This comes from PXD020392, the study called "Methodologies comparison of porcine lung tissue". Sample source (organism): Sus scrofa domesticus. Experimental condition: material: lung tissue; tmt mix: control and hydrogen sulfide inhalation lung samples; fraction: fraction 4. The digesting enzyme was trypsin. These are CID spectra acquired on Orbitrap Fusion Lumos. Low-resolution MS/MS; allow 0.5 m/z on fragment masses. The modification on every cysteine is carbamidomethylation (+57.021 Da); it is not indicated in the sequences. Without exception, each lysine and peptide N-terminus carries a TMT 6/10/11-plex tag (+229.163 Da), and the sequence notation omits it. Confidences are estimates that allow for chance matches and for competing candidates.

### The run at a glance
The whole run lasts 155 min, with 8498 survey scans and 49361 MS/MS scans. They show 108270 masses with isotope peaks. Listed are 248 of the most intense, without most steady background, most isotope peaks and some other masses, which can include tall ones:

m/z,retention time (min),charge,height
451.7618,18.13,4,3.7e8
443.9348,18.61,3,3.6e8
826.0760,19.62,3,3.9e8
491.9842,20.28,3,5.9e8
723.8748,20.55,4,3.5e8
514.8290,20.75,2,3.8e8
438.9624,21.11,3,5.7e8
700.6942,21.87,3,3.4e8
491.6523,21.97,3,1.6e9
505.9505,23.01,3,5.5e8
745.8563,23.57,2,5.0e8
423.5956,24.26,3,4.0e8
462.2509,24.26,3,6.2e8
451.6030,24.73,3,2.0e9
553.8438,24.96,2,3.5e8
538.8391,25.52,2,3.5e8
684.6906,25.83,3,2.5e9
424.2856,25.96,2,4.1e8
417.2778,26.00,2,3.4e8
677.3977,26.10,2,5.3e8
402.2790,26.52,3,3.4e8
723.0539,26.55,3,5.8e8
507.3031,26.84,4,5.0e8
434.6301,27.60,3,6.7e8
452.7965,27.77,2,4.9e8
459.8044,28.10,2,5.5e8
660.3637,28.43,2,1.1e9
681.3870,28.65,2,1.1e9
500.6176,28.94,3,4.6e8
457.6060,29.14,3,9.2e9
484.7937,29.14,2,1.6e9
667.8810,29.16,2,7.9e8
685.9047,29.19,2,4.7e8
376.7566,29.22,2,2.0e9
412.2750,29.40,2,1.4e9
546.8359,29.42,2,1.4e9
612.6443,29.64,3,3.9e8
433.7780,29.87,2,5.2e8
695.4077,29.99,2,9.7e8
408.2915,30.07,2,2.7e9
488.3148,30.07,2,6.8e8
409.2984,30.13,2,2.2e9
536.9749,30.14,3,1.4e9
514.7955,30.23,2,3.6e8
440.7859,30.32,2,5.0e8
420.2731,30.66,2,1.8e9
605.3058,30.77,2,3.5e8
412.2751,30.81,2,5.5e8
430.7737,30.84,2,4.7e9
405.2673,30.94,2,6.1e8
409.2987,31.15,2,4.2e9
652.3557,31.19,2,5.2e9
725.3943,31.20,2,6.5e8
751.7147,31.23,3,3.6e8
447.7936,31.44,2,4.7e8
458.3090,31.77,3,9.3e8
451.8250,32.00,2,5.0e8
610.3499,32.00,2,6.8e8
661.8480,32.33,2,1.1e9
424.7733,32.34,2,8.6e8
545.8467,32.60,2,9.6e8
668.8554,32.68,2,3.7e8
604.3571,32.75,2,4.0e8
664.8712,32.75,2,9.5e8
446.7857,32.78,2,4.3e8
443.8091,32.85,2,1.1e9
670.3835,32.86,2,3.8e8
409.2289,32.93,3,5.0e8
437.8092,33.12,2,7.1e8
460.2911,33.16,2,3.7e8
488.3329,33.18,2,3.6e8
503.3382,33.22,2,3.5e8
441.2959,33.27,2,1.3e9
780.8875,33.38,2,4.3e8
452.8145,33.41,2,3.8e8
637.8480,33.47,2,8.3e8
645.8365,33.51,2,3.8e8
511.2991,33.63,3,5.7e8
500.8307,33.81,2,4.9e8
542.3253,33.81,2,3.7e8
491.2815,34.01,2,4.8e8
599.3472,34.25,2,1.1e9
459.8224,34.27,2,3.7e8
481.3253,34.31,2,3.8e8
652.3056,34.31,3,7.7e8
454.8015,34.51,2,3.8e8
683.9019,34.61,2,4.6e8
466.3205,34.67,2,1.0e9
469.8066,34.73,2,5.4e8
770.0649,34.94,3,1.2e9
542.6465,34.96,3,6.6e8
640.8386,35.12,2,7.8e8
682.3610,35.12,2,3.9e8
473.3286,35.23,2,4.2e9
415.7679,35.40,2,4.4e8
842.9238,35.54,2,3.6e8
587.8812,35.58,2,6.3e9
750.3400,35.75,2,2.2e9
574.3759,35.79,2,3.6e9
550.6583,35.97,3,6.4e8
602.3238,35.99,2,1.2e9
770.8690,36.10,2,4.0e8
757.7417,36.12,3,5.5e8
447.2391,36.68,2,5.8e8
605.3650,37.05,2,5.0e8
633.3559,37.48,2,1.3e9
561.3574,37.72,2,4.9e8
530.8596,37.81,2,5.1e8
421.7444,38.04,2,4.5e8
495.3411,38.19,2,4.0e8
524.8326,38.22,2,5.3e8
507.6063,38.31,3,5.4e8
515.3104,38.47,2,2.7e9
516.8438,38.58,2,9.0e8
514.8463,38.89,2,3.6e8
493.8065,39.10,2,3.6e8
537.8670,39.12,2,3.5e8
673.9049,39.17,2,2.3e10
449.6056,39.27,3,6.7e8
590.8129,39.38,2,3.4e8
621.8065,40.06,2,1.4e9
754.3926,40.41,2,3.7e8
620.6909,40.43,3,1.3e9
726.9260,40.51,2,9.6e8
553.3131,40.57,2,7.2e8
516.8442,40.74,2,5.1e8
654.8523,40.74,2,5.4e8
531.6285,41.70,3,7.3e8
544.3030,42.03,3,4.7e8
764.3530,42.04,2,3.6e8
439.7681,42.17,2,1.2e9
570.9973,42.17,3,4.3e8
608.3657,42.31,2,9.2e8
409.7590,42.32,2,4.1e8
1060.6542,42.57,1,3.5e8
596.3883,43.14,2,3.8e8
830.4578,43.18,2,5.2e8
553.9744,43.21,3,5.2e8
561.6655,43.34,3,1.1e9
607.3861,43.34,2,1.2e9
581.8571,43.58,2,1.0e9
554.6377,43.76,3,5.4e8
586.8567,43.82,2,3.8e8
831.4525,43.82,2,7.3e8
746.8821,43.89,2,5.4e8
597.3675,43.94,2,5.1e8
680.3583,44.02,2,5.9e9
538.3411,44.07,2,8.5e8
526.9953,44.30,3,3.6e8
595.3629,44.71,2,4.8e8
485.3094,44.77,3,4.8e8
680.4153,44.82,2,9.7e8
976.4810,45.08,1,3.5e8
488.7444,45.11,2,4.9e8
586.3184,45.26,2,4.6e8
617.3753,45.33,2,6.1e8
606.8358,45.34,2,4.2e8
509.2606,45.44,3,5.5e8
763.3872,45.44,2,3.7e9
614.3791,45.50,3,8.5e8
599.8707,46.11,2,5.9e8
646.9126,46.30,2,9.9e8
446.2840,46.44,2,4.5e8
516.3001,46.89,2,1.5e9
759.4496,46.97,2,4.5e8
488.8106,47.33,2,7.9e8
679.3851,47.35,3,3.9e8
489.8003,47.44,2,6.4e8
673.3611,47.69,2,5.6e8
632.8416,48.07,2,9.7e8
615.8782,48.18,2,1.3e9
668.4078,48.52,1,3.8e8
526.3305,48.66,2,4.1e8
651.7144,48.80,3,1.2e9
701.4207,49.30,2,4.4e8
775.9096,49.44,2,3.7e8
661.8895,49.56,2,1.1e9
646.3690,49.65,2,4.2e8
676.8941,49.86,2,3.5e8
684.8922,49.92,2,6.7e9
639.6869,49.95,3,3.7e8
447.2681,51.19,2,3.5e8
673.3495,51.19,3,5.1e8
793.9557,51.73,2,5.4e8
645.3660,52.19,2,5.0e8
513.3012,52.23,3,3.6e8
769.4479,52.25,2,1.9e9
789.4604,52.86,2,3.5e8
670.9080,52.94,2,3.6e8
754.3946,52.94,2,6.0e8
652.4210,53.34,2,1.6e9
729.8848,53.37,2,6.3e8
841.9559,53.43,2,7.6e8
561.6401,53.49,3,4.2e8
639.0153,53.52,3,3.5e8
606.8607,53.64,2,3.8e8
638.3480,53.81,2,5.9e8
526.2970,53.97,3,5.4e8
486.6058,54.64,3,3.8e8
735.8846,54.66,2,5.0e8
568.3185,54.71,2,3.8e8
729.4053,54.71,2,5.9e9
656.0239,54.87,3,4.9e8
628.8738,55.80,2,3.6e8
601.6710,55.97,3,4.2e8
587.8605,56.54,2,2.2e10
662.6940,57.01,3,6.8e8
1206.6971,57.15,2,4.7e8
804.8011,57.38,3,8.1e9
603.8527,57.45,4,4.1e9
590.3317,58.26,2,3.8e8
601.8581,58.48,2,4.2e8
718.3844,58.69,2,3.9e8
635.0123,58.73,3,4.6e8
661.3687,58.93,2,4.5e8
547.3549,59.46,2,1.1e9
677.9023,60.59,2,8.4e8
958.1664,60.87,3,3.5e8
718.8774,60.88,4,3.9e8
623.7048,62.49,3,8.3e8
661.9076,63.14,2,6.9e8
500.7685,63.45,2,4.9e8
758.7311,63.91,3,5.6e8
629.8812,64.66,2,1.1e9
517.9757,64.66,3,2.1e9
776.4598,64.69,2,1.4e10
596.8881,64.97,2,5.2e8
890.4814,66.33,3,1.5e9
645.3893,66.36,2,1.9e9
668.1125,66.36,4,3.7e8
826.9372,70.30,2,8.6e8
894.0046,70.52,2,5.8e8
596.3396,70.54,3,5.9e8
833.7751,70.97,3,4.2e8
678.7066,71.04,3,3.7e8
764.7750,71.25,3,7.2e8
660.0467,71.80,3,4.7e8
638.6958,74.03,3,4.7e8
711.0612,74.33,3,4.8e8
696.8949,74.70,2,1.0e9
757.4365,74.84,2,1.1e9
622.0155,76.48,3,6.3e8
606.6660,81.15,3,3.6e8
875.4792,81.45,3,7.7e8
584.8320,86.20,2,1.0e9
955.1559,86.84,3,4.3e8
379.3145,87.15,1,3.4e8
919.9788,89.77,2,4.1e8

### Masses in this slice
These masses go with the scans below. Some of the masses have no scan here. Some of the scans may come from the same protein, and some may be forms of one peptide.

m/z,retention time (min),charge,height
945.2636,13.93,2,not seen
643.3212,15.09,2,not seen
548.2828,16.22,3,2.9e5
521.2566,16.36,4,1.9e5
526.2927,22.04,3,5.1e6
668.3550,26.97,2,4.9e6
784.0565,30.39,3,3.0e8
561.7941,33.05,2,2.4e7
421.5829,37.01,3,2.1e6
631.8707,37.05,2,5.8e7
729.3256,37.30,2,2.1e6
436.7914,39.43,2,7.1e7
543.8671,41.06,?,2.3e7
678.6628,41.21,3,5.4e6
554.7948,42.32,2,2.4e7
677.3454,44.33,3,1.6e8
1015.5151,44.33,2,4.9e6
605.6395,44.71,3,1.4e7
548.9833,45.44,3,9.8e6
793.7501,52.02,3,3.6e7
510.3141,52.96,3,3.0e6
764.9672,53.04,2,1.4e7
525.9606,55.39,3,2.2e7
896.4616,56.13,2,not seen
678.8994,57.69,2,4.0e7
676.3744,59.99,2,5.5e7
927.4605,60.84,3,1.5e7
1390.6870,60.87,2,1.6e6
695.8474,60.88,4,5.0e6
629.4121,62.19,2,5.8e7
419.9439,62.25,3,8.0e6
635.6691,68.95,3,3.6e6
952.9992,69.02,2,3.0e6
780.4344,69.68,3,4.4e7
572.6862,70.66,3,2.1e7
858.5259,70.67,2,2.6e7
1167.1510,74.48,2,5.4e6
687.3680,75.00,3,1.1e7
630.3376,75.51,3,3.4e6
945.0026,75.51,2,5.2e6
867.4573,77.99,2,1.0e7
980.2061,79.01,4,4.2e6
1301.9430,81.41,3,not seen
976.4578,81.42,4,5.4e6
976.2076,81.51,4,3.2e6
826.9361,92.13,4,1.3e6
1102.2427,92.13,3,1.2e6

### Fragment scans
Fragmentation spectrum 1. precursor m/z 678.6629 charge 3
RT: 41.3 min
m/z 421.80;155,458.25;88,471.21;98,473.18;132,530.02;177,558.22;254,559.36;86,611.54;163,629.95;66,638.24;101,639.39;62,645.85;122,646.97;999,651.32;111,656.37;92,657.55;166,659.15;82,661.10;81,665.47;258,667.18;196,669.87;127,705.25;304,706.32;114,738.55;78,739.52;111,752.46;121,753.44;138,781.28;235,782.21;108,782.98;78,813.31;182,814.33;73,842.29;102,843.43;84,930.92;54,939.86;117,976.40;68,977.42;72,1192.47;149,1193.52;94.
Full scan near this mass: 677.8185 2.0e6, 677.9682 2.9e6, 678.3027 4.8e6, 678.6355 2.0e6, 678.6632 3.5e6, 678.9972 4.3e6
Peak labels: 471.21 -> y4 | 558.22 -> y5 | 705.25 -> y6 | 842.29 -> y7 | 421.80 -> y7^2+ | 530.02 -> y9^2+ | 611.54 -> y10^2+ | 458.25 -> b2 | 813.31 -> b5 | 976.40 -> b6 | 1192.47 -> b8 | 665.47 -> b9^2+ | 930.92 -> b14^2+ | 656.37 -> b9-H2O^2+ or a4 | 559.36 -> y5 13C | 706.32 -> y6 13C | 814.33 -> b5 13C | 1193.52 -> b8 13C
Candidate: EVPEEYSEHFSPQAR
P(correct): 0.99
Other contenders: -

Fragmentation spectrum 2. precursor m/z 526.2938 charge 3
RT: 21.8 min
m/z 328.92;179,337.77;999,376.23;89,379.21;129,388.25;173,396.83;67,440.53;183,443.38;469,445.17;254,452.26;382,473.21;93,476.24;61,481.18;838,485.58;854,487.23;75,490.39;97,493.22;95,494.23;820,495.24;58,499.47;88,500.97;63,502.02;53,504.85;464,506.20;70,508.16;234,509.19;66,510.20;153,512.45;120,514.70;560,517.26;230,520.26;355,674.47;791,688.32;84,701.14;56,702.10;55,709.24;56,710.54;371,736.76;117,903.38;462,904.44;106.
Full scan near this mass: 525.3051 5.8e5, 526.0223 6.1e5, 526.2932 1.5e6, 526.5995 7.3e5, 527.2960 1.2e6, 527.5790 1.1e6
Peak labels: 376.23 -> y1 | 490.39 -> y2 | 674.47 -> y4 | 337.77 -> y4^2+ | 445.17 -> y6^2+ | 487.23 -> b3 | 688.32 -> b5 | 903.38 -> b7 | 452.26 -> b7^2+ | 500.97 -> b8^2+ | 473.21 -> y2-NH3 | 493.22 -> y7-H2O^2+ | 379.21 -> b6-H2O^2+ | 443.38 -> b7-H2O^2+ | 388.25 -> b6^2+ or a2 | 520.26 -> prec-H2O^3+ | 904.44 -> b7 13C
Candidate: VSASNSQPSNK
P(correct): 0.90
Other contenders: -

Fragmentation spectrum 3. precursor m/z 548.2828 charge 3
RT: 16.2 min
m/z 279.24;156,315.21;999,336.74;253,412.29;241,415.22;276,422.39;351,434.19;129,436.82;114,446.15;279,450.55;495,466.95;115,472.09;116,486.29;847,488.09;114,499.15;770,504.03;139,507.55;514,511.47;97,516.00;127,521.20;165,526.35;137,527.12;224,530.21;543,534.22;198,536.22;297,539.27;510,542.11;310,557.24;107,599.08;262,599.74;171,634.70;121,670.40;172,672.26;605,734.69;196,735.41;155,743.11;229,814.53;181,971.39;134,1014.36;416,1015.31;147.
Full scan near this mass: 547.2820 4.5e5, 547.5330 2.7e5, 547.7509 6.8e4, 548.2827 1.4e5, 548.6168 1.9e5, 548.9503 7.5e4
Peak labels: 446.15 -> y4 | 672.26 -> y6 | 336.74 -> y6^2+ | 743.11 -> y7 | 814.53 -> y8 | 472.09 -> y9^2+ | 1014.36 -> y10 | 507.55 -> y10^2+ | 315.21 -> b3^2+ | 415.22 -> b5^2+ | 450.55 -> b6^2+ | 971.39 -> b7 | 599.74 -> b9^2+ | 634.70 -> b10^2+ | 670.40 -> b11^2+ | 734.69 -> b12^2+ | 557.24 -> y5-H2O | 486.29 -> a2 or b7^2+ | 542.11 -> prec-H2O^3+ | 1015.31 -> y10 13C
Candidate: RQDAEAAPEAAER
P(correct): 0.99
Other contenders: -

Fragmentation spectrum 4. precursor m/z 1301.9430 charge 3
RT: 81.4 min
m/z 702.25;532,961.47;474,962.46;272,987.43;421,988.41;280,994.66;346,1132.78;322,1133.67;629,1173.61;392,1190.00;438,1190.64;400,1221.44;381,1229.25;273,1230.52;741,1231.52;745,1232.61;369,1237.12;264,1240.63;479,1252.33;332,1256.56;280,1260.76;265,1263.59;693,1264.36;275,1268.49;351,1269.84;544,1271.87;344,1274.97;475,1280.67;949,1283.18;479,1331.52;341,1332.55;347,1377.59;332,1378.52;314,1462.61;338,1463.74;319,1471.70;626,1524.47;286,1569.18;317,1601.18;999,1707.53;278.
Peak labels: 961.47 -> y7 | 1173.61 -> y9 | 1230.52 -> y10 | 1377.59 -> y11 | 1524.47 -> y12 | 1221.44 -> y20^2+ | 1601.18 -> y27^2+ | 1707.53 -> y29^2+ | 702.25 -> b4 | 987.43 -> b7 | 1331.52 -> b10 | 1462.61 -> b11 | 994.66 -> b16^2+ | 1133.67 -> b18^2+ | 1190.00 -> b19^2+ | 1263.59 -> b20^2+ | 1471.70 -> b24^2+ | 962.46 -> y7 13C | 988.41 -> b7 13C | 1332.55 -> b10 13C | 1378.52 -> y11 13C | 1463.74 -> b11 13C
Candidate: LFPDGLDQTDMHGDSEYN[Deamidated]IM[Oxidation]FGPDICGPGTK selected as M+1
P(correct): 0.55
Other contenders: LFPDGLDQTDMHGDSEYNIM[Oxidation]FGPDICGPGTK selected as M+2 (prob. 0.25); LFPDGLDQ[Deamidated]TDMHGDSEYNIM[Oxidation]FGPDICGPGTK selected as M+1 (prob. 0.10)
A deamidated peptide is hard to tell from a heavier isotope of the unmodified one.

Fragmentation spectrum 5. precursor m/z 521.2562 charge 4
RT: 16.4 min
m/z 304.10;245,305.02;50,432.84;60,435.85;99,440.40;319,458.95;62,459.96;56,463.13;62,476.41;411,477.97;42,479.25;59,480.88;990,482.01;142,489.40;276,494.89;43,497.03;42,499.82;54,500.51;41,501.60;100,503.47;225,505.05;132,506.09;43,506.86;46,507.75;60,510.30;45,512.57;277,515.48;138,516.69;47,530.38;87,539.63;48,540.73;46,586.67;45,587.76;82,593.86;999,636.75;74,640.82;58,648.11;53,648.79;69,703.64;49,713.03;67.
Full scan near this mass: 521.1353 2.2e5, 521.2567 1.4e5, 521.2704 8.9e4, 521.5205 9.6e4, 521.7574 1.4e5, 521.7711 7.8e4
Peak labels: 304.10 -> y2 | 501.60 -> y8^2+ | 713.03 -> y11^2+ | 530.38 -> b4 | 593.86 -> b14^3+
Candidate: GTAAQEHRPEEEVDER
P(correct): 0.99
Other contenders: -

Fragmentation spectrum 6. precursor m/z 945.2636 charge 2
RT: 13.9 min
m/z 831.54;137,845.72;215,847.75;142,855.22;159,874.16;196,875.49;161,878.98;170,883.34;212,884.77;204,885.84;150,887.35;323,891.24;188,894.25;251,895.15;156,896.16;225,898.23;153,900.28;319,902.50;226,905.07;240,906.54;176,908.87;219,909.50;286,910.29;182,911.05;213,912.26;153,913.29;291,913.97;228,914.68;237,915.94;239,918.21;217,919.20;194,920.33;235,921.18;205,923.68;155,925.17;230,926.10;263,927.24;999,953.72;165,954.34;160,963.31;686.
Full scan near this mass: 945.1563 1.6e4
Peak labels: nothing assigned
Candidate: no confident match

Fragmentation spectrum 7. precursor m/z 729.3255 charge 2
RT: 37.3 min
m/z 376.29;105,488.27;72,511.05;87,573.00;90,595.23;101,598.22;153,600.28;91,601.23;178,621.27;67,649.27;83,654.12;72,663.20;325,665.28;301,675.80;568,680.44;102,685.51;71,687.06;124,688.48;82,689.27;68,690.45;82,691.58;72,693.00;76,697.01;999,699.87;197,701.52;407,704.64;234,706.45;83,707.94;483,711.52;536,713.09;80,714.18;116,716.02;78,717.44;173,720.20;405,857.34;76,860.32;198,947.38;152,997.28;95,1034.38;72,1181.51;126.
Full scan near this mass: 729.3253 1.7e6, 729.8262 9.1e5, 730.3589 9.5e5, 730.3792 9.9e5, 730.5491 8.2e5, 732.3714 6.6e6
Peak labels: nothing assigned
Candidate: none found

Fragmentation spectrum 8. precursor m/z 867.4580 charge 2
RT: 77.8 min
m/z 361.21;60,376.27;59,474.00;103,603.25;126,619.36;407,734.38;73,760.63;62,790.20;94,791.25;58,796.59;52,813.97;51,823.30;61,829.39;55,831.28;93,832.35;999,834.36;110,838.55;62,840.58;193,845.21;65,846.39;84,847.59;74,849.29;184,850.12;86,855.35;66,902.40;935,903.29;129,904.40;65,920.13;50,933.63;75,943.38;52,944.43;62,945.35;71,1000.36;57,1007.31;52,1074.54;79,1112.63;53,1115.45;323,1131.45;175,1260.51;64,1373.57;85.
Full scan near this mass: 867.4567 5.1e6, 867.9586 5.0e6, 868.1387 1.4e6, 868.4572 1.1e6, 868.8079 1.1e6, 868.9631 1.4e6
Peak labels: 619.36 -> y5 | 734.38 -> y6 | 902.40 -> y8 | 1074.54 -> y10 | 1131.45 -> y11 | 1260.51 -> y12 | 1373.57 -> y13 | 361.21 -> b1 | 603.25 -> b3 | 832.35 -> b6 | 1115.45 -> b9 | 903.29 -> y8 13C
Candidate: MLEGGDPADLAFLR
P(correct): 0.99
Other contenders: -

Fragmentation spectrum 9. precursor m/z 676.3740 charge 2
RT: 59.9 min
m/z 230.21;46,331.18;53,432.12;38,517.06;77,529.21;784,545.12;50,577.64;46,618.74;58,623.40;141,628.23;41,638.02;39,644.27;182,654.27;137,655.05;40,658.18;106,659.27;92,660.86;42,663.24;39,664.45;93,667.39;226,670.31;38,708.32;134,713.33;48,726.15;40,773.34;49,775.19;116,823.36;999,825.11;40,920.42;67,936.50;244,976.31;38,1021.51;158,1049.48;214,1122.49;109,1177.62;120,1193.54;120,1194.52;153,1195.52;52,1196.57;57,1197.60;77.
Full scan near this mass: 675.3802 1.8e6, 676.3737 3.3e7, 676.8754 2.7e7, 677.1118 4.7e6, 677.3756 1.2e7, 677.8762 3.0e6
Peak labels: 529.21 -> y4 | 644.27 -> y5 | 773.34 -> y6 | 920.42 -> y7 | 1021.51 -> y8 | 331.18 -> b1 | 432.12 -> b2 | 708.32 -> b4 | 823.36 -> b5 | 936.50 -> b6 | 1049.48 -> b7 | 1177.62 -> b8 | 667.39 -> prec-H2O^2+
Candidate: TTFEDLIQR
P(correct): 0.99
Other contenders: -

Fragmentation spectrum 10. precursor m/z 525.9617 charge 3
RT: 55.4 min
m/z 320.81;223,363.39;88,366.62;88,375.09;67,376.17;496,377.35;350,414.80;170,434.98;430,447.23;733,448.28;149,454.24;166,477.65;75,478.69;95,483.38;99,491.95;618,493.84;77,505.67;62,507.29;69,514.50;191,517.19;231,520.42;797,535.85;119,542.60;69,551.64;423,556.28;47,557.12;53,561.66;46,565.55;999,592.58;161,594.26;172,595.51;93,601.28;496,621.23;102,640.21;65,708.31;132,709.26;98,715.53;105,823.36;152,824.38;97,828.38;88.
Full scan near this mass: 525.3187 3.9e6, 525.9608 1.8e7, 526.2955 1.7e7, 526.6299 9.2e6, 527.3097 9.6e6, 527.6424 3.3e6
Peak labels: 376.17 -> y1 | 447.23 -> y2 | 594.26 -> y3 | 708.31 -> y4 | 823.36 -> y5 | 561.66 -> y7^2+ | 454.24 -> b2 | 640.21 -> b3 | 320.81 -> b3^2+ | 434.98 -> b5^2+ | 491.95 -> b6^2+ | 565.55 -> b7^2+ | 601.28 -> b8^2+ | 621.23 -> y8-H2O^2+ | 556.28 -> b7-H2O^2+ | 448.28 -> y2 13C | 824.38 -> y5 13C
Candidate: SHWLDNFAK
P(correct): 0.99
Other contenders: -

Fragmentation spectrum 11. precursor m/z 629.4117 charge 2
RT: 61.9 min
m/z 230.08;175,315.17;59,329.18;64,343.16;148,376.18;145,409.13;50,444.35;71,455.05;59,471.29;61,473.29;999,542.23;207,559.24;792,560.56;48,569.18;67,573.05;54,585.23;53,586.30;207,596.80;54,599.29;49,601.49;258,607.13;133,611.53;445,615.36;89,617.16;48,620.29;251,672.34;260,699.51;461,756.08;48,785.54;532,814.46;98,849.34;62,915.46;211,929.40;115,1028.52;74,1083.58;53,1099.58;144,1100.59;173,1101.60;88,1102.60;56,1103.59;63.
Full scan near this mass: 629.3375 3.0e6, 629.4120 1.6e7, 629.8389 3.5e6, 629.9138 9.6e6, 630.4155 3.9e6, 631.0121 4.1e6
Peak labels: 376.18 -> y1 | 473.29 -> y2 | 586.30 -> y3 | 699.51 -> y4 | 814.46 -> y5 | 915.46 -> y6 | 343.16 -> b1 | 444.35 -> b2 | 559.24 -> b3 | 672.34 -> b4 | 785.54 -> b5 | 542.23 -> b3-NH3 | 315.17 -> a1 | 620.29 -> prec-H2O^2+
Candidate: LTDIIPK
P(correct): 0.99
Other contenders: -

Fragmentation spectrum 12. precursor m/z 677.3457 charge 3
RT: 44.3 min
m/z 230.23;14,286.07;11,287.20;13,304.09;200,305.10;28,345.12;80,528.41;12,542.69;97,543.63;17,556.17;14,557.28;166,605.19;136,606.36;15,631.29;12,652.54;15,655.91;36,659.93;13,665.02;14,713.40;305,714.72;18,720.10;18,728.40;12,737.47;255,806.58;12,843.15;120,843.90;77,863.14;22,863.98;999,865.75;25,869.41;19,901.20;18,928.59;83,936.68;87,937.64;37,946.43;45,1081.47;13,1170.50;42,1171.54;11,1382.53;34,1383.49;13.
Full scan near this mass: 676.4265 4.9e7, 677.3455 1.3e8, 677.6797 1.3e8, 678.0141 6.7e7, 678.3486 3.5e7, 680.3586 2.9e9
Peak labels: 304.09 -> y2 | 605.19 -> y4 | 946.43 -> y7 | 737.47 -> y10^2+ | 843.15 -> y12^2+ | 345.12 -> b1 | 557.28 -> b3 | 542.69 -> b6^2+ | 655.91 -> b8^2+ | 713.40 -> b9^2+ | 863.98 -> b11^2+ | 928.59 -> b12^2+ | 606.36 -> y4 13C
Candidate: DPDAVKPEDWDER
P(correct): 0.99
Other contenders: -

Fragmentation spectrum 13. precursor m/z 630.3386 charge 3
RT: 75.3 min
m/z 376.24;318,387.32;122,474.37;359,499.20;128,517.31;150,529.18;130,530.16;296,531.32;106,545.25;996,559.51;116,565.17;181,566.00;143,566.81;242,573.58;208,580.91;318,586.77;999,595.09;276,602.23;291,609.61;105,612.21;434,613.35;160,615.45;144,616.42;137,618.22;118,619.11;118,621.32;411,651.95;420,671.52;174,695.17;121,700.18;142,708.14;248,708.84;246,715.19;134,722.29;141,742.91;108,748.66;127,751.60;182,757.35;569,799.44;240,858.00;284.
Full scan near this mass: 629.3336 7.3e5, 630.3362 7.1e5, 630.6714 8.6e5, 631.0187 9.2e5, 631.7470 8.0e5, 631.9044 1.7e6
Peak labels: 387.32 -> y3 | 474.37 -> y4 | 757.35 -> y7 | 586.77 -> y12^2+ | 566.81 -> b9^2+ | 651.95 -> b11^2+ | 858.00 -> b15^2+
Candidate: VEQMDGGGEGLLSLVR
P(correct): 0.90
Other contenders: -

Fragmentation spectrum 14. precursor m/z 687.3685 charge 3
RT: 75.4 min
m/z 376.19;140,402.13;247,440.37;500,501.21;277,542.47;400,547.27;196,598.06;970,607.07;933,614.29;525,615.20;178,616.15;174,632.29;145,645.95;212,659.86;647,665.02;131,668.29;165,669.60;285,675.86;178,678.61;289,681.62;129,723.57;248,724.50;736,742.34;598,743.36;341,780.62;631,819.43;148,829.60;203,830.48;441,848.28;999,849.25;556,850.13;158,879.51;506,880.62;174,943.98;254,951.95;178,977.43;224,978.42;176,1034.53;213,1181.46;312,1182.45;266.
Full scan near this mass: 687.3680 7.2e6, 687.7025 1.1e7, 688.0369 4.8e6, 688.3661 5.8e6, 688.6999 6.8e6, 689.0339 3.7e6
Peak labels: 402.13 -> y3 | 501.21 -> y4 | 614.29 -> y5 | 742.34 -> y6 | 440.37 -> y7^2+ | 542.47 -> y9^2+ | 607.07 -> y10^2+ | 547.27 -> b3 | 848.28 -> b5 | 977.43 -> b6 | 1034.53 -> b7 | 1181.46 -> b8 | 659.86 -> b9^2+ | 723.57 -> b10^2+ | 780.62 -> b11^2+ | 943.98 -> b14^2+ | 879.51 -> b13^2+ or y7 | 681.62 -> prec-H2O^3+ | 615.20 -> y5 13C | 743.36 -> y6 13C | 849.25 -> b5 13C | 978.42 -> b6 13C | 1182.45 -> b8 13C
Candidate: GFLWDEGFHQLVVQR
P(correct): 0.99
Other contenders: -

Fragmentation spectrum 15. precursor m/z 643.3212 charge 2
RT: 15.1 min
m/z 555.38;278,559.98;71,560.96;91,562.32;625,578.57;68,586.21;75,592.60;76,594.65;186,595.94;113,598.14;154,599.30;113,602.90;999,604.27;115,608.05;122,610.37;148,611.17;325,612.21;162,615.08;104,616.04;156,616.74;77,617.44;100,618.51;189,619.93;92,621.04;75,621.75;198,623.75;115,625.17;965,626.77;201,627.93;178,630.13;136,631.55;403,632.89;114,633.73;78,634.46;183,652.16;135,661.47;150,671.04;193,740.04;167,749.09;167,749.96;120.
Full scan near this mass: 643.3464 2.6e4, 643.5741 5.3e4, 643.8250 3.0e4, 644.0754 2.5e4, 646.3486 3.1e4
Peak labels: nothing assigned
Candidate: no peptide assigned

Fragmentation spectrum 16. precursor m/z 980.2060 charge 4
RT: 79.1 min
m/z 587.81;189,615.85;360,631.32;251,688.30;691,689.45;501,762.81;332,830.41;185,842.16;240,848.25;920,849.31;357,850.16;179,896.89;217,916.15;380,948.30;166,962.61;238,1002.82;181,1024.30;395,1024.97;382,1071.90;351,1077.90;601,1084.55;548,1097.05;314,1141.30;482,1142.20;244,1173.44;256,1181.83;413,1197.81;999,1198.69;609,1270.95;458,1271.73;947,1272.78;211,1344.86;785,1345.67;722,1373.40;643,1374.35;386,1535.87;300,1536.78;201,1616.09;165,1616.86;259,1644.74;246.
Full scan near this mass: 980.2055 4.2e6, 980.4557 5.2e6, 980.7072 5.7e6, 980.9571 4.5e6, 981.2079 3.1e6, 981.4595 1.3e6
Peak labels: 631.32 -> y4 | 688.30 -> y5 | 848.25 -> y6 | 1173.44 -> y9 | 615.85 -> y10^2+ | 1002.82 -> b16^2+ | 1141.30 -> b18^2+ | 1197.81 -> b19^2+ | 1270.95 -> b20^2+ | 1344.86 -> b21^2+ | 1373.40 -> b22^2+ | 1535.87 -> b25^2+ | 1616.09 -> b26^2+ | 830.41 -> y6-H2O | 849.31 -> y6 13C
Candidate: LFPDGLDQTDM[Oxidation]HGDSEYNIM[Oxidation]FGPDICGPGTK
P(correct): 0.90
Other contenders: -

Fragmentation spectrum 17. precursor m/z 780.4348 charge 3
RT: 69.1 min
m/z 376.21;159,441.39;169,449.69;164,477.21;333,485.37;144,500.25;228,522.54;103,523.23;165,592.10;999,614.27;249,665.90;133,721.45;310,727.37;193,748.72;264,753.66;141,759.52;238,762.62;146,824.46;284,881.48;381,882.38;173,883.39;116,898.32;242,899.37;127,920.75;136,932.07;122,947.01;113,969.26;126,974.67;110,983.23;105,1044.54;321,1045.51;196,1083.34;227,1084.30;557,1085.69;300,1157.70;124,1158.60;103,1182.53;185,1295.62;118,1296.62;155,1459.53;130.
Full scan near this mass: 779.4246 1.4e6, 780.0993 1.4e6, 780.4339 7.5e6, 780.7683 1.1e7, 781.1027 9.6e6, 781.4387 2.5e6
Peak labels: 376.21 -> y1 | 477.21 -> y2 | 614.27 -> y3 | 727.37 -> y4 | 824.46 -> y5 | 881.48 -> y6 | 441.39 -> y6^2+ | 1044.54 -> y7 | 1157.70 -> y8 | 721.45 -> y11^2+ | 920.75 -> y14^2+ | 500.25 -> b3 | 898.32 -> b6 | 449.69 -> b6^2+ | 485.37 -> b7^2+ | 1083.34 -> b8 | 1182.53 -> b9 | 592.10 -> b9^2+ | 1295.62 -> b10 | 932.07 -> b15^2+ | 882.38 -> y6 13C | 899.37 -> b6 13C | 1045.51 -> y7 13C | 1158.60 -> y8 13C
Candidate: VGNPWDANVLYGPLHTK
P(correct): 0.99
Other contenders: -

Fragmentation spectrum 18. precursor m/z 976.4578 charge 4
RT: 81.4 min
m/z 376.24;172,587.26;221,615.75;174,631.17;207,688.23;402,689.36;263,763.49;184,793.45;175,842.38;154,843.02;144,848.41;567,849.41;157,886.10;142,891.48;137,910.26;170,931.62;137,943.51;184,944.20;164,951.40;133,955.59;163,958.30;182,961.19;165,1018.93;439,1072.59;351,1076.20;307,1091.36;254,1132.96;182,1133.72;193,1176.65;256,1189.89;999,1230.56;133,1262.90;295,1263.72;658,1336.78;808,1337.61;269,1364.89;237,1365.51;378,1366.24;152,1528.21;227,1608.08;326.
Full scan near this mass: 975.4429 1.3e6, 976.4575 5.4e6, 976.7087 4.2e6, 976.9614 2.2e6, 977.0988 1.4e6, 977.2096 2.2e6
Peak labels: 376.24 -> y1 | 631.17 -> y4 | 688.23 -> y5 | 848.41 -> y6 | 961.19 -> y7 | 1230.56 -> y10 | 615.75 -> y10^2+ | 958.30 -> y15^2+ | 587.26 -> b3 | 1132.96 -> b18^2+ | 1189.89 -> b19^2+ | 1262.90 -> b20^2+ | 1336.78 -> b21^2+ | 1365.51 -> b22^2+ | 1608.08 -> b26^2+ | 943.51 -> y7-H2O | 1076.20 -> b17^2+ or y8 | 849.41 -> y6 13C
Candidate: LFPDGLDQTDMHGDSEYNIM[Oxidation]FGPDICGPGTK selected as M+1
P(correct): 0.65
Other contenders: LFPDGLDQTDMHGDSEYN[Deamidated]IM[Oxidation]FGPDICGPGTK (prob. 0.10); LFPDGLDQTDM[Oxidation]HGDSEYNIMFGPDICGPGTK selected as M+1 (prob. 0.05); LFP[Oxidation]DGLDQTDMHGDSEYNIMFGPDICGPGTK selected as M+1 (prob. 0.05)

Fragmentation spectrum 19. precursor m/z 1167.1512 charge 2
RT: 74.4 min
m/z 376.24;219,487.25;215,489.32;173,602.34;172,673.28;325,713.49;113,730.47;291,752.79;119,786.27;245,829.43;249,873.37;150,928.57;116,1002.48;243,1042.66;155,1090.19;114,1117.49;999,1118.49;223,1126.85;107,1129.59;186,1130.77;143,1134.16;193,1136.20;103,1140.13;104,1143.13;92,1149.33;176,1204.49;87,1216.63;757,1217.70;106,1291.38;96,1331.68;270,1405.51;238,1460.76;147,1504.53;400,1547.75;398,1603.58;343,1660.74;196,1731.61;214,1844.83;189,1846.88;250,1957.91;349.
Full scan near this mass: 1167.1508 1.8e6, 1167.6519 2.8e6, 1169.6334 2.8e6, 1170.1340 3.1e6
Peak labels: 376.24 -> y1 | 489.32 -> y2 | 602.34 -> y3 | 730.47 -> y4 | 829.43 -> y5 | 928.57 -> y6 | 1042.66 -> y7 | 1129.59 -> y8 | 1216.63 -> y9 | 1331.68 -> y10 | 1460.76 -> y11 | 1547.75 -> y12 | 1660.74 -> y13 | 1846.88 -> y15 | 487.25 -> b3 | 673.28 -> b5 | 786.27 -> b6 | 873.37 -> b7 | 1002.48 -> b8 | 1117.49 -> b9 | 1204.49 -> b10 | 1291.38 -> b11 | 1405.51 -> b12 | 1504.53 -> b13 | 1603.58 -> b14 | 1731.61 -> b15 | 1844.83 -> b16 | 1957.91 -> b17 | 1118.49 -> b9 13C | 1130.77 -> y8 13C | 1217.70 -> y9 13C
Candidate: SAVGELSEDSSNVVQLIK
P(correct): 0.99
Other contenders: -

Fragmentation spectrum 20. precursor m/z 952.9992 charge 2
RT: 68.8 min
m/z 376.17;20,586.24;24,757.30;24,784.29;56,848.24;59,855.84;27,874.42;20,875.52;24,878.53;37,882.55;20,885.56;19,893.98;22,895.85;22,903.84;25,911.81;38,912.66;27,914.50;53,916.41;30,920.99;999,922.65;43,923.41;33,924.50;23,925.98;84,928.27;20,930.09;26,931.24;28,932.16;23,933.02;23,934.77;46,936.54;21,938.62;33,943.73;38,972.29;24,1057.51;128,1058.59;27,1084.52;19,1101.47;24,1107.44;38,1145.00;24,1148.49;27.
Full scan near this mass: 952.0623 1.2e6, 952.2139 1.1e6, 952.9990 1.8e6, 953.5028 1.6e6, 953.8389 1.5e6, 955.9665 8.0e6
Peak labels: 757.30 -> y7 | 1057.51 -> y11 | 586.24 -> b3 | 848.24 -> b5 | 1148.49 -> b9 | 1058.59 -> y11 13C
Candidate: VEQM[Oxidation]DGGGEGLLSLVR
P(correct): 0.90
Other contenders: -

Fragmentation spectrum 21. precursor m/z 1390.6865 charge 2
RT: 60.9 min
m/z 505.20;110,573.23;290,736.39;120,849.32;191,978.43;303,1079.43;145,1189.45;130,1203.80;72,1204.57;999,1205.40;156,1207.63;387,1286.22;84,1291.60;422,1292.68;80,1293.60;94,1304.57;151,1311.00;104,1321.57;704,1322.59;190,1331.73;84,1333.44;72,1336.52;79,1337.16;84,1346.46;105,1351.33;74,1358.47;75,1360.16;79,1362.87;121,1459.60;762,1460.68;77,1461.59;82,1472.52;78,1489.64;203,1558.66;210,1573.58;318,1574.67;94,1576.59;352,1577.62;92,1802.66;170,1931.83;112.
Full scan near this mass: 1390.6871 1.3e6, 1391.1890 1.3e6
Peak labels: 505.20 -> y2 | 1204.57 -> y8 | 1291.60 -> y9 | 1459.60 -> y11 | 1573.58 -> y12 | 1802.66 -> y14 | 1931.83 -> y15 | 573.23 -> b3 | 736.39 -> b4 | 849.32 -> b5 | 978.43 -> b6 | 1079.43 -> b7 | 1207.63 -> b8 | 1321.57 -> b9 | 1489.64 -> b11 | 1576.59 -> b12 | 1189.45 -> b8-H2O | 1304.57 -> b9-NH3 | 1472.52 -> b11-NH3 | 1558.66 -> b12-H2O | 1293.60 -> a9 | 1461.59 -> a11 | 1205.40 -> y8 13C | 1292.68 -> y9 13C | 1322.59 -> b9 13C | 1460.68 -> y11 13C | 1574.67 -> y12 13C | 1577.62 -> b12 13C
Candidate: EVDYLETQNPASPCVEVDEK
P(correct): 0.99
Other contenders: -

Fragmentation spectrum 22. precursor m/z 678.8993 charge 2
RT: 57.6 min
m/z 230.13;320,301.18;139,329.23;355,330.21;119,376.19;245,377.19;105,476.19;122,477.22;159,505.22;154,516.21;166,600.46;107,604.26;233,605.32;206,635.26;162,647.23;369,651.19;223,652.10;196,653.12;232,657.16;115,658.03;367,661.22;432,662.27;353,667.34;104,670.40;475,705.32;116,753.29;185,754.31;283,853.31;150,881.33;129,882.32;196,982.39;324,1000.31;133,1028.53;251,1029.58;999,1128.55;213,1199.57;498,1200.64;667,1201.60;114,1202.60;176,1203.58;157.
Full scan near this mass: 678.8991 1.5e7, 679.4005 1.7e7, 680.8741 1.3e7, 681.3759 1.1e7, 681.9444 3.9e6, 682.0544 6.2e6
Peak labels: 376.19 -> y1 | 505.22 -> y2 | 753.29 -> y4 | 881.33 -> y5 | 1028.53 -> y6 | 329.23 -> b1 | 476.19 -> b2 | 604.26 -> b3 | 705.32 -> b4 | 635.26 -> y3-NH3 | 301.18 -> a1
Candidate: VFQTFEK
P(correct): 0.99
Other contenders: -

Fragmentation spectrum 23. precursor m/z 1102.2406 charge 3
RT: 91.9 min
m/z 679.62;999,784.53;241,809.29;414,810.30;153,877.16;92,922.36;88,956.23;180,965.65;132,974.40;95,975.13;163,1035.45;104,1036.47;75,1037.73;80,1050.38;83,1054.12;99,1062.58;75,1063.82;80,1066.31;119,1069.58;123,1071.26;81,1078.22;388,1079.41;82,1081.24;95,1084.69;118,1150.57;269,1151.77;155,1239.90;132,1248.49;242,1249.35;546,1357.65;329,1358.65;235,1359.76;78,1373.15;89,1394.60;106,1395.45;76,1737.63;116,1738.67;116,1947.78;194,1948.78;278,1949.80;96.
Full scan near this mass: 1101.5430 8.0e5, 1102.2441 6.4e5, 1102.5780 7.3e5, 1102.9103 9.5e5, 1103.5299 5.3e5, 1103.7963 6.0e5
Peak labels: 809.29 -> y7 | 1050.38 -> y9 | 1357.65 -> y12 | 679.62 -> y12^2+ | 784.53 -> y14^2+ | 877.16 -> y16^2+ | 956.23 -> y18^2+ | 1078.22 -> y20^2+ | 1249.35 -> y23^2+ | 1035.45 -> b8 | 1150.57 -> b9 | 1737.63 -> b15 | 1947.78 -> b17 | 974.40 -> b17^2+ | 1071.26 -> b19^2+ | 1248.49 -> b22^2+ | 965.65 -> b17-H2O^2+ | 1062.58 -> b19-H2O^2+ | 922.36 -> y8 or b7 | 1394.60 -> b11 or y26^2+ | 810.30 -> y7 13C | 1036.47 -> b8 13C | 1151.77 -> b9 13C | 1358.65 -> y12 13C | 1738.67 -> b15 13C | 1948.78 -> b17 13C
Candidate: LSSSFGNLDPFGTGQPLPPLQIPQQTAQH
P(correct): 0.90
Other contenders: -

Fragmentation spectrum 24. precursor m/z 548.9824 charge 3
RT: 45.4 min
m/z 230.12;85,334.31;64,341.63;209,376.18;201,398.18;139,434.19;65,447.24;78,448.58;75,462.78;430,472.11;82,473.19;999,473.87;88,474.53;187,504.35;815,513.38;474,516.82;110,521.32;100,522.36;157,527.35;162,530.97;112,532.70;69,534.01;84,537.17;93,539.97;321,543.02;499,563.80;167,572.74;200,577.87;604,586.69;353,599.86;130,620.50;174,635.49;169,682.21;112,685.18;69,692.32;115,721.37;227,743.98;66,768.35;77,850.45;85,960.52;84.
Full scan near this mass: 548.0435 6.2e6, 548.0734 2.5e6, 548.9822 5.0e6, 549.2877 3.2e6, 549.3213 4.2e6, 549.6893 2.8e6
Peak labels: 376.18 -> y1 | 473.19 -> y2 | 620.50 -> y3 | 721.37 -> y4 | 850.45 -> y5 | 682.21 -> b4 | 341.63 -> b4^2+ | 398.18 -> b5^2+ | 462.78 -> b6^2+ | 513.38 -> b7^2+ | 586.69 -> b8^2+ | 635.49 -> b9^2+ | 527.35 -> b3-H2O | 504.35 -> b7-H2O^2+ | 577.87 -> b8-H2O^2+ | 543.02 -> prec-H2O^3+
Candidate: ESVHLETFPK
P(correct): 0.99
Other contenders: -

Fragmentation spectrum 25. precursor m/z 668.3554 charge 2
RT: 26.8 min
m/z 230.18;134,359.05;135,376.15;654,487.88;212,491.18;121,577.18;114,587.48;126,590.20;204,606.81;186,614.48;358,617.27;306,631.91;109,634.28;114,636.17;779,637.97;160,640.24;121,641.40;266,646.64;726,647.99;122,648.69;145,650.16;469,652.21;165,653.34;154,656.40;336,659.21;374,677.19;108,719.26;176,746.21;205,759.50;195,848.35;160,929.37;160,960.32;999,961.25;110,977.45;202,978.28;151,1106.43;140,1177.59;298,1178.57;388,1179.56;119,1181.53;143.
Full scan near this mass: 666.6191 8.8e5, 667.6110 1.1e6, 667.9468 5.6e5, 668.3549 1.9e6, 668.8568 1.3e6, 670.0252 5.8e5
Peak labels: 376.15 -> y1 | 491.18 -> y2 | 590.20 -> y3 | 719.26 -> y4 | 848.35 -> y5 | 977.45 -> y6 | 359.05 -> b1 | 617.27 -> b3 | 746.21 -> b4 | 960.32 -> b6 | 659.21 -> prec-H2O^2+ | 961.25 -> b6 13C | 978.28 -> y6 13C
Candidate: EEEEVDK
P(correct): 0.99
Other contenders: -

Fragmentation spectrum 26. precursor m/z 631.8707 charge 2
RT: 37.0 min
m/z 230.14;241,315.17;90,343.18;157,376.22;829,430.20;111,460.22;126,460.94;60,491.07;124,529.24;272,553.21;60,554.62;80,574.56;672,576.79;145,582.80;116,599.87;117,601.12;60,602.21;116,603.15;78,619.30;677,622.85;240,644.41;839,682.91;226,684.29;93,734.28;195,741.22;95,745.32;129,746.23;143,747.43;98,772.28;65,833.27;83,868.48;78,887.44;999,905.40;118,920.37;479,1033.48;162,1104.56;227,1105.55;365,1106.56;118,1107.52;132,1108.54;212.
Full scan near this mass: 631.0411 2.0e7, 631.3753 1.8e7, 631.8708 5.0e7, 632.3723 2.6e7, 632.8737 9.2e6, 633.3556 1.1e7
Peak labels: 376.22 -> y1 | 619.30 -> y3 | 734.28 -> y4 | 833.27 -> y5 | 920.37 -> y6 | 460.94 -> y6^2+ | 343.18 -> b1 | 430.20 -> b2 | 529.24 -> b3 | 644.41 -> b4 | 772.28 -> b5 | 887.44 -> b6 | 602.21 -> y3-NH3 | 315.17 -> a1 | 622.85 -> prec-H2O^2+
Candidate: LSVDQDK
P(correct): 0.99
Other contenders: -

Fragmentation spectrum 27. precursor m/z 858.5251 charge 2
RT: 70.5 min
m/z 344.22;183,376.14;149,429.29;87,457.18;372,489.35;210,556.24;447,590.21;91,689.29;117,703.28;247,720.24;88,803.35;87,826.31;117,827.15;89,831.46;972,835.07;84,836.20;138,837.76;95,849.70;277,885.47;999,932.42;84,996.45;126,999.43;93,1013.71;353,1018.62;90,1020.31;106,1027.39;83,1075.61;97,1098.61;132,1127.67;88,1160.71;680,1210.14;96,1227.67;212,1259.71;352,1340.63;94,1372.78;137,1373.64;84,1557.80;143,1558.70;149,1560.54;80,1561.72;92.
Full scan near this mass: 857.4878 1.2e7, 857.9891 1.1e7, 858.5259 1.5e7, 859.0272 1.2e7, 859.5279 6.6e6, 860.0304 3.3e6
Peak labels: 376.14 -> y1 | 489.35 -> y2 | 689.29 -> y4 | 885.47 -> y6 | 1013.71 -> y7 | 1160.71 -> y8 | 1259.71 -> y9 | 1372.78 -> y10 | 344.22 -> b1 | 457.18 -> b2 | 556.24 -> b3 | 703.28 -> b4 | 831.46 -> b5 | 1098.61 -> b8 | 1227.67 -> b9 | 1340.63 -> b10 | 429.29 -> a2 | 849.70 -> prec-H2O^2+ | 1373.64 -> y10 13C
Candidate: NLVFQPVAELK
P(correct): 0.99
Other contenders: -

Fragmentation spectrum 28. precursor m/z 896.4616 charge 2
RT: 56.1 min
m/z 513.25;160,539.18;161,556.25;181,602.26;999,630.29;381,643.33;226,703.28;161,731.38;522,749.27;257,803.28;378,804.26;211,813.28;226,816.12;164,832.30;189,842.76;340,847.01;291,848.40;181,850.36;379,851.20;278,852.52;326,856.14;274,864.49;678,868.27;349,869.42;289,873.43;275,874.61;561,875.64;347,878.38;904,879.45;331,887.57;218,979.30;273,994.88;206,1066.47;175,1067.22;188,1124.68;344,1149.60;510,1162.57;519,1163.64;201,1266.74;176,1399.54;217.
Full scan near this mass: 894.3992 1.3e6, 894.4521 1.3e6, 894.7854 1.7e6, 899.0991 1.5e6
Peak labels: 630.29 -> y5 | 832.30 -> y7 | 1149.60 -> y10 | 1399.54 -> y12 | 556.25 -> b2 | 643.33 -> b3 | 1162.57 -> b8 | 887.57 -> prec-H2O^2+ | 1163.64 -> b8 13C
Candidate: YYSPGYSDTLLQR
P(correct): 0.35
Other contenders: anything else (prob. 0.65)

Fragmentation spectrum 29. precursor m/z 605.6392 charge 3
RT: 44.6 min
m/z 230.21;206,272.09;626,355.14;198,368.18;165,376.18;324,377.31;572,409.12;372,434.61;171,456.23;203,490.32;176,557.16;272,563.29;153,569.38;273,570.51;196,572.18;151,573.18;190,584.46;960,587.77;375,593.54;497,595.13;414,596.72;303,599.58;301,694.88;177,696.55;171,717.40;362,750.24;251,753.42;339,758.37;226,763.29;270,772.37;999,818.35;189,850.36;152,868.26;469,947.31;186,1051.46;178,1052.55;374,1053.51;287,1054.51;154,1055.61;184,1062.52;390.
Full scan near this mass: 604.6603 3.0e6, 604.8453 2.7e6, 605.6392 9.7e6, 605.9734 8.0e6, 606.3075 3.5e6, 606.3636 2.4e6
Peak labels: 272.09 -> y2 | 409.12 -> y3 | 595.13 -> y4 | 753.42 -> y6 | 377.31 -> y6^2+ | 868.26 -> y7 | 434.61 -> y7^2+ | 456.23 -> b2 | 557.16 -> b3 | 717.40 -> b4 | 818.35 -> b5 | 947.31 -> b6 | 1062.52 -> b7 | 772.37 -> b11^2+ | 368.18 -> y6-H2O^2+ | 490.32 -> y8-H2O^2+ | 694.88 -> b10-H2O^2+ | 763.29 -> b11-H2O^2+ | 599.58 -> prec-H2O^3+
Candidate: IITCTEDGTWHPR
P(correct): 0.99
Other contenders: -

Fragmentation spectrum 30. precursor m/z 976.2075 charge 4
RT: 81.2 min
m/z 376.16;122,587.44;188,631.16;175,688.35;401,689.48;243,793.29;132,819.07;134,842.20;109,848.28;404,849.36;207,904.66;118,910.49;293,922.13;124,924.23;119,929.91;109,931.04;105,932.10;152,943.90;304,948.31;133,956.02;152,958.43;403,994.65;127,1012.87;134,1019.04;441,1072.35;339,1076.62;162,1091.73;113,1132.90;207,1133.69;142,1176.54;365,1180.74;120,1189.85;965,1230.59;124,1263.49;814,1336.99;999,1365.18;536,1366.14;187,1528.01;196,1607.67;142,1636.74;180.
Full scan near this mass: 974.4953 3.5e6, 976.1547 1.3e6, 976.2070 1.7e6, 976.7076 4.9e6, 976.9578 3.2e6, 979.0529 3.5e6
Against scan 16, this peptide measures about 15.99 Da lighter. Shared peaks include scan 16's y4, y5 and y6. Moved by the same mass, divided by the ion's charge: scan 16's b16^2+ to 994.65, b18^2+ to 1132.90, b19^2+ to 1189.85, b21^2+ to 1336.99, b22^2+ to 1365.18.
Peak labels: 376.16 -> y1 | 631.16 -> y4 | 688.35 -> y5 | 848.28 -> y6 | 1076.62 -> y8 | 1230.59 -> y10 | 958.43 -> y15^2+ | 994.65 -> b16^2+ | 1132.90 -> b18^2+ | 1189.85 -> b19^2+ | 1263.49 -> b20^2+ | 1336.99 -> b21^2+ | 1365.18 -> b22^2+ | 1528.01 -> b25^2+ | 1607.67 -> b26^2+ | 1180.74 -> b19-H2O^2+ | 587.44 -> b3 or y9^2+ | 929.91 -> b15^2+ or y23^3+ | 849.36 -> y6 13C
Candidate: LFPDGLDQTDMHGDSEYNIM[Oxidation]FGPDICGPGTK
P(correct): 0.90
Other contenders: -

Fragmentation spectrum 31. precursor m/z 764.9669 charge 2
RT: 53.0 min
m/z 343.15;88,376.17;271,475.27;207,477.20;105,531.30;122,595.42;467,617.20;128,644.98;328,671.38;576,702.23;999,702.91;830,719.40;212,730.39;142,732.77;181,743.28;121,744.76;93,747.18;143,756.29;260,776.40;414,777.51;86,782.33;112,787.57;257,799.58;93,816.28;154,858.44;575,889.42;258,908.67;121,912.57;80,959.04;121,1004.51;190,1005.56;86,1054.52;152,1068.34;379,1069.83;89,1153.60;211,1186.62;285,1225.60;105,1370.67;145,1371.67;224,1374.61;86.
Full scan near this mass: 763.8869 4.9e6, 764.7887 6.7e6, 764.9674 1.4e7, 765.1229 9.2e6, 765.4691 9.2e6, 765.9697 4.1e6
Peak labels: 376.17 -> y1 | 475.27 -> y2 | 671.38 -> y4 | 799.58 -> y5 | 912.57 -> y6 | 1186.62 -> y8 | 343.15 -> b1 | 617.20 -> b3 | 730.39 -> b4 | 858.44 -> b5 | 1054.52 -> b7 | 1153.60 -> b8
Candidate: INCLQPVVK
P(correct): 0.99
Other contenders: -

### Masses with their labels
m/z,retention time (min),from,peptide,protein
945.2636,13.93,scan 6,not assigned,-
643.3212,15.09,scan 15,not assigned,-
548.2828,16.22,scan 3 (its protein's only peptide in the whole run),RQDAEAAPEAAER,Death-inducer obliterator 1 (A0A8D1N7W3) (rests on one peptide)
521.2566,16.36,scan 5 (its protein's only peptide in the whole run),GTAAQEHRPEEEVDER,LENG1 (rests on one peptide)
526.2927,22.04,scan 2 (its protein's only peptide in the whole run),VSASNSQPSNK,Equilibrative nucleoside transporter 1 isoform 2 (A0A480LPQ0) (rests on one peptide)
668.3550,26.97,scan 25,EEEEVDK,CALR
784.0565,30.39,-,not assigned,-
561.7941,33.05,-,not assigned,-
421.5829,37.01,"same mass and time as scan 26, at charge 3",LSVDQDK,C4BPA
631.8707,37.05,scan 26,LSVDQDK,C4BPA
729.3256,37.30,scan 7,not assigned,-
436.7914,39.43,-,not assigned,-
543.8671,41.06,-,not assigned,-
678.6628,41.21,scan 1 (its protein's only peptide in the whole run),EVPEEYSEHFSPQAR,GRK6 (rests on one peptide)
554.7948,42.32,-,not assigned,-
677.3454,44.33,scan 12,DPDAVKPEDWDER,CALR
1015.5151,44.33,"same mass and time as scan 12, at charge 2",DPDAVKPEDWDER,CALR
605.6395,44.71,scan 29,IITCTEDGTWHPR,a variant or close relative of C4BPA
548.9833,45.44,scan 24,ESVHLETFPK,SIN3A
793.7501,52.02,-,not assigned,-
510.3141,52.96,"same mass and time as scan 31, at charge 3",INCLQPVVK,C4BPA
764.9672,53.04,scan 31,INCLQPVVK,C4BPA
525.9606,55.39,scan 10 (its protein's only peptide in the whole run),SHWLDNFAK,SLC25A24 (rests on one peptide)
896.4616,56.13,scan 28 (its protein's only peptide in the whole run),YYSPGYSDTLLQR (only a guess),"Sperm-associated antigen 6 (A0A8D0UD67), if the peptide is right (rests on one peptide)"
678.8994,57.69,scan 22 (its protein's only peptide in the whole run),VFQTFEK,Complement C5 (A0A8D0PQF8) (rests on one peptide)
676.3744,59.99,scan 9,TTFEDLIQR,SEC31A
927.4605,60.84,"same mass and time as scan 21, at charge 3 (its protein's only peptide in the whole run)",EVDYLETQNPASPCVEVDEK,OLFML3 (rests on one peptide)
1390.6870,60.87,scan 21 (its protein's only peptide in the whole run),EVDYLETQNPASPCVEVDEK,OLFML3 (rests on one peptide)
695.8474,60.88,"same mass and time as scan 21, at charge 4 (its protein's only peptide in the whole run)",EVDYLETQNPASPCVEVDEK,OLFML3 (rests on one peptide)
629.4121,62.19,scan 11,LTDIIPK,ITGB2
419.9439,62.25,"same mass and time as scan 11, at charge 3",LTDIIPK,ITGB2
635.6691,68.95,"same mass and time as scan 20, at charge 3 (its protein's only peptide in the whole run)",VEQM[Oxidation]DGGGEGLLSLVR,SUN1 (rests on one peptide)
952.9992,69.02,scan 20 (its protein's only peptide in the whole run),VEQM[Oxidation]DGGGEGLLSLVR,SUN1 (rests on one peptide)
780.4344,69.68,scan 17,VGNPWDANVLYGPLHTK,Alpha-aminoadipic semialdehyde dehydrogenase (A0A481AQ46)
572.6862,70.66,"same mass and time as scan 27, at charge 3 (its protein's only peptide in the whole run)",NLVFQPVAELK,ATP-dependent 6-phosphofructokinase (A0A480PMR5) (rests on one peptide)
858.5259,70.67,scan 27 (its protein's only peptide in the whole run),NLVFQPVAELK,ATP-dependent 6-phosphofructokinase (A0A480PMR5) (rests on one peptide)
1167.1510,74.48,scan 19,SAVGELSEDSSNVVQLIK,a variant or close relative of ITGB2
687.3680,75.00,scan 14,GFLWDEGFHQLVVQR,MOGS
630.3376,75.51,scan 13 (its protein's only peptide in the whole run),VEQMDGGGEGLLSLVR,SUN1 (rests on one peptide)
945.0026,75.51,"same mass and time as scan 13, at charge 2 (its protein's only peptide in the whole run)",VEQMDGGGEGLLSLVR,SUN1 (rests on one peptide)
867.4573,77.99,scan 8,MLEGGDPADLAFLR,MOGS
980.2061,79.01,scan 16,LFPDGLDQTDM[Oxidation]HGDSEYNIM[Oxidation]FGPDICGPGTK,CALR
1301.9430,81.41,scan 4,LFPDGLDQTDMHGDSEYN[Deamidated]IM[Oxidation]FGPDICGPGTK selected as M+1 (uncertain),CALR
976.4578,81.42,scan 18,LFPDGLDQTDMHGDSEYNIM[Oxidation]FGPDICGPGTK selected as M+1 (modification uncertain),CALR
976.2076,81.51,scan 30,LFPDGLDQTDMHGDSEYNIM[Oxidation]FGPDICGPGTK,CALR
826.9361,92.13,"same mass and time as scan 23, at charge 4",LSSSFGNLDPFGTGQPLPPLQIPQQTAQH,SEC31A
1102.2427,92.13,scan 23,LSSSFGNLDPFGTGQPLPPLQIPQQTAQH,SEC31A

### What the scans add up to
- Scans 4, 12, 16, 18, 25 and 30: 3 peptides of Calreticulin (CALR, P28491). These scans cover residues 112-142, 210-222 and 378-384 of its 417 residues.
- Scans 8 and 14: 2 peptides of Mannosyl-oligosaccharide glucosidase (MOGS, K7N7E7). These scans cover residues 449-463 and 524-537 of its 839 residues.
- Scans 9 and 23: 2 peptides of Protein transport protein Sec31A (SEC31A, A0A4X1TIM3). These scans cover residues 349-377 and 1165-1173 of its 1264 residues.
- Scans 11 and 19: 2 peptides of Integrin beta-2 (ITGB2, P53714) or of its close relatives.
- Scans 26, 29 and 31: 3 peptides of Complement component 4 binding protein alpha (C4BPA, A0A8D2BMT2) or of its close relatives.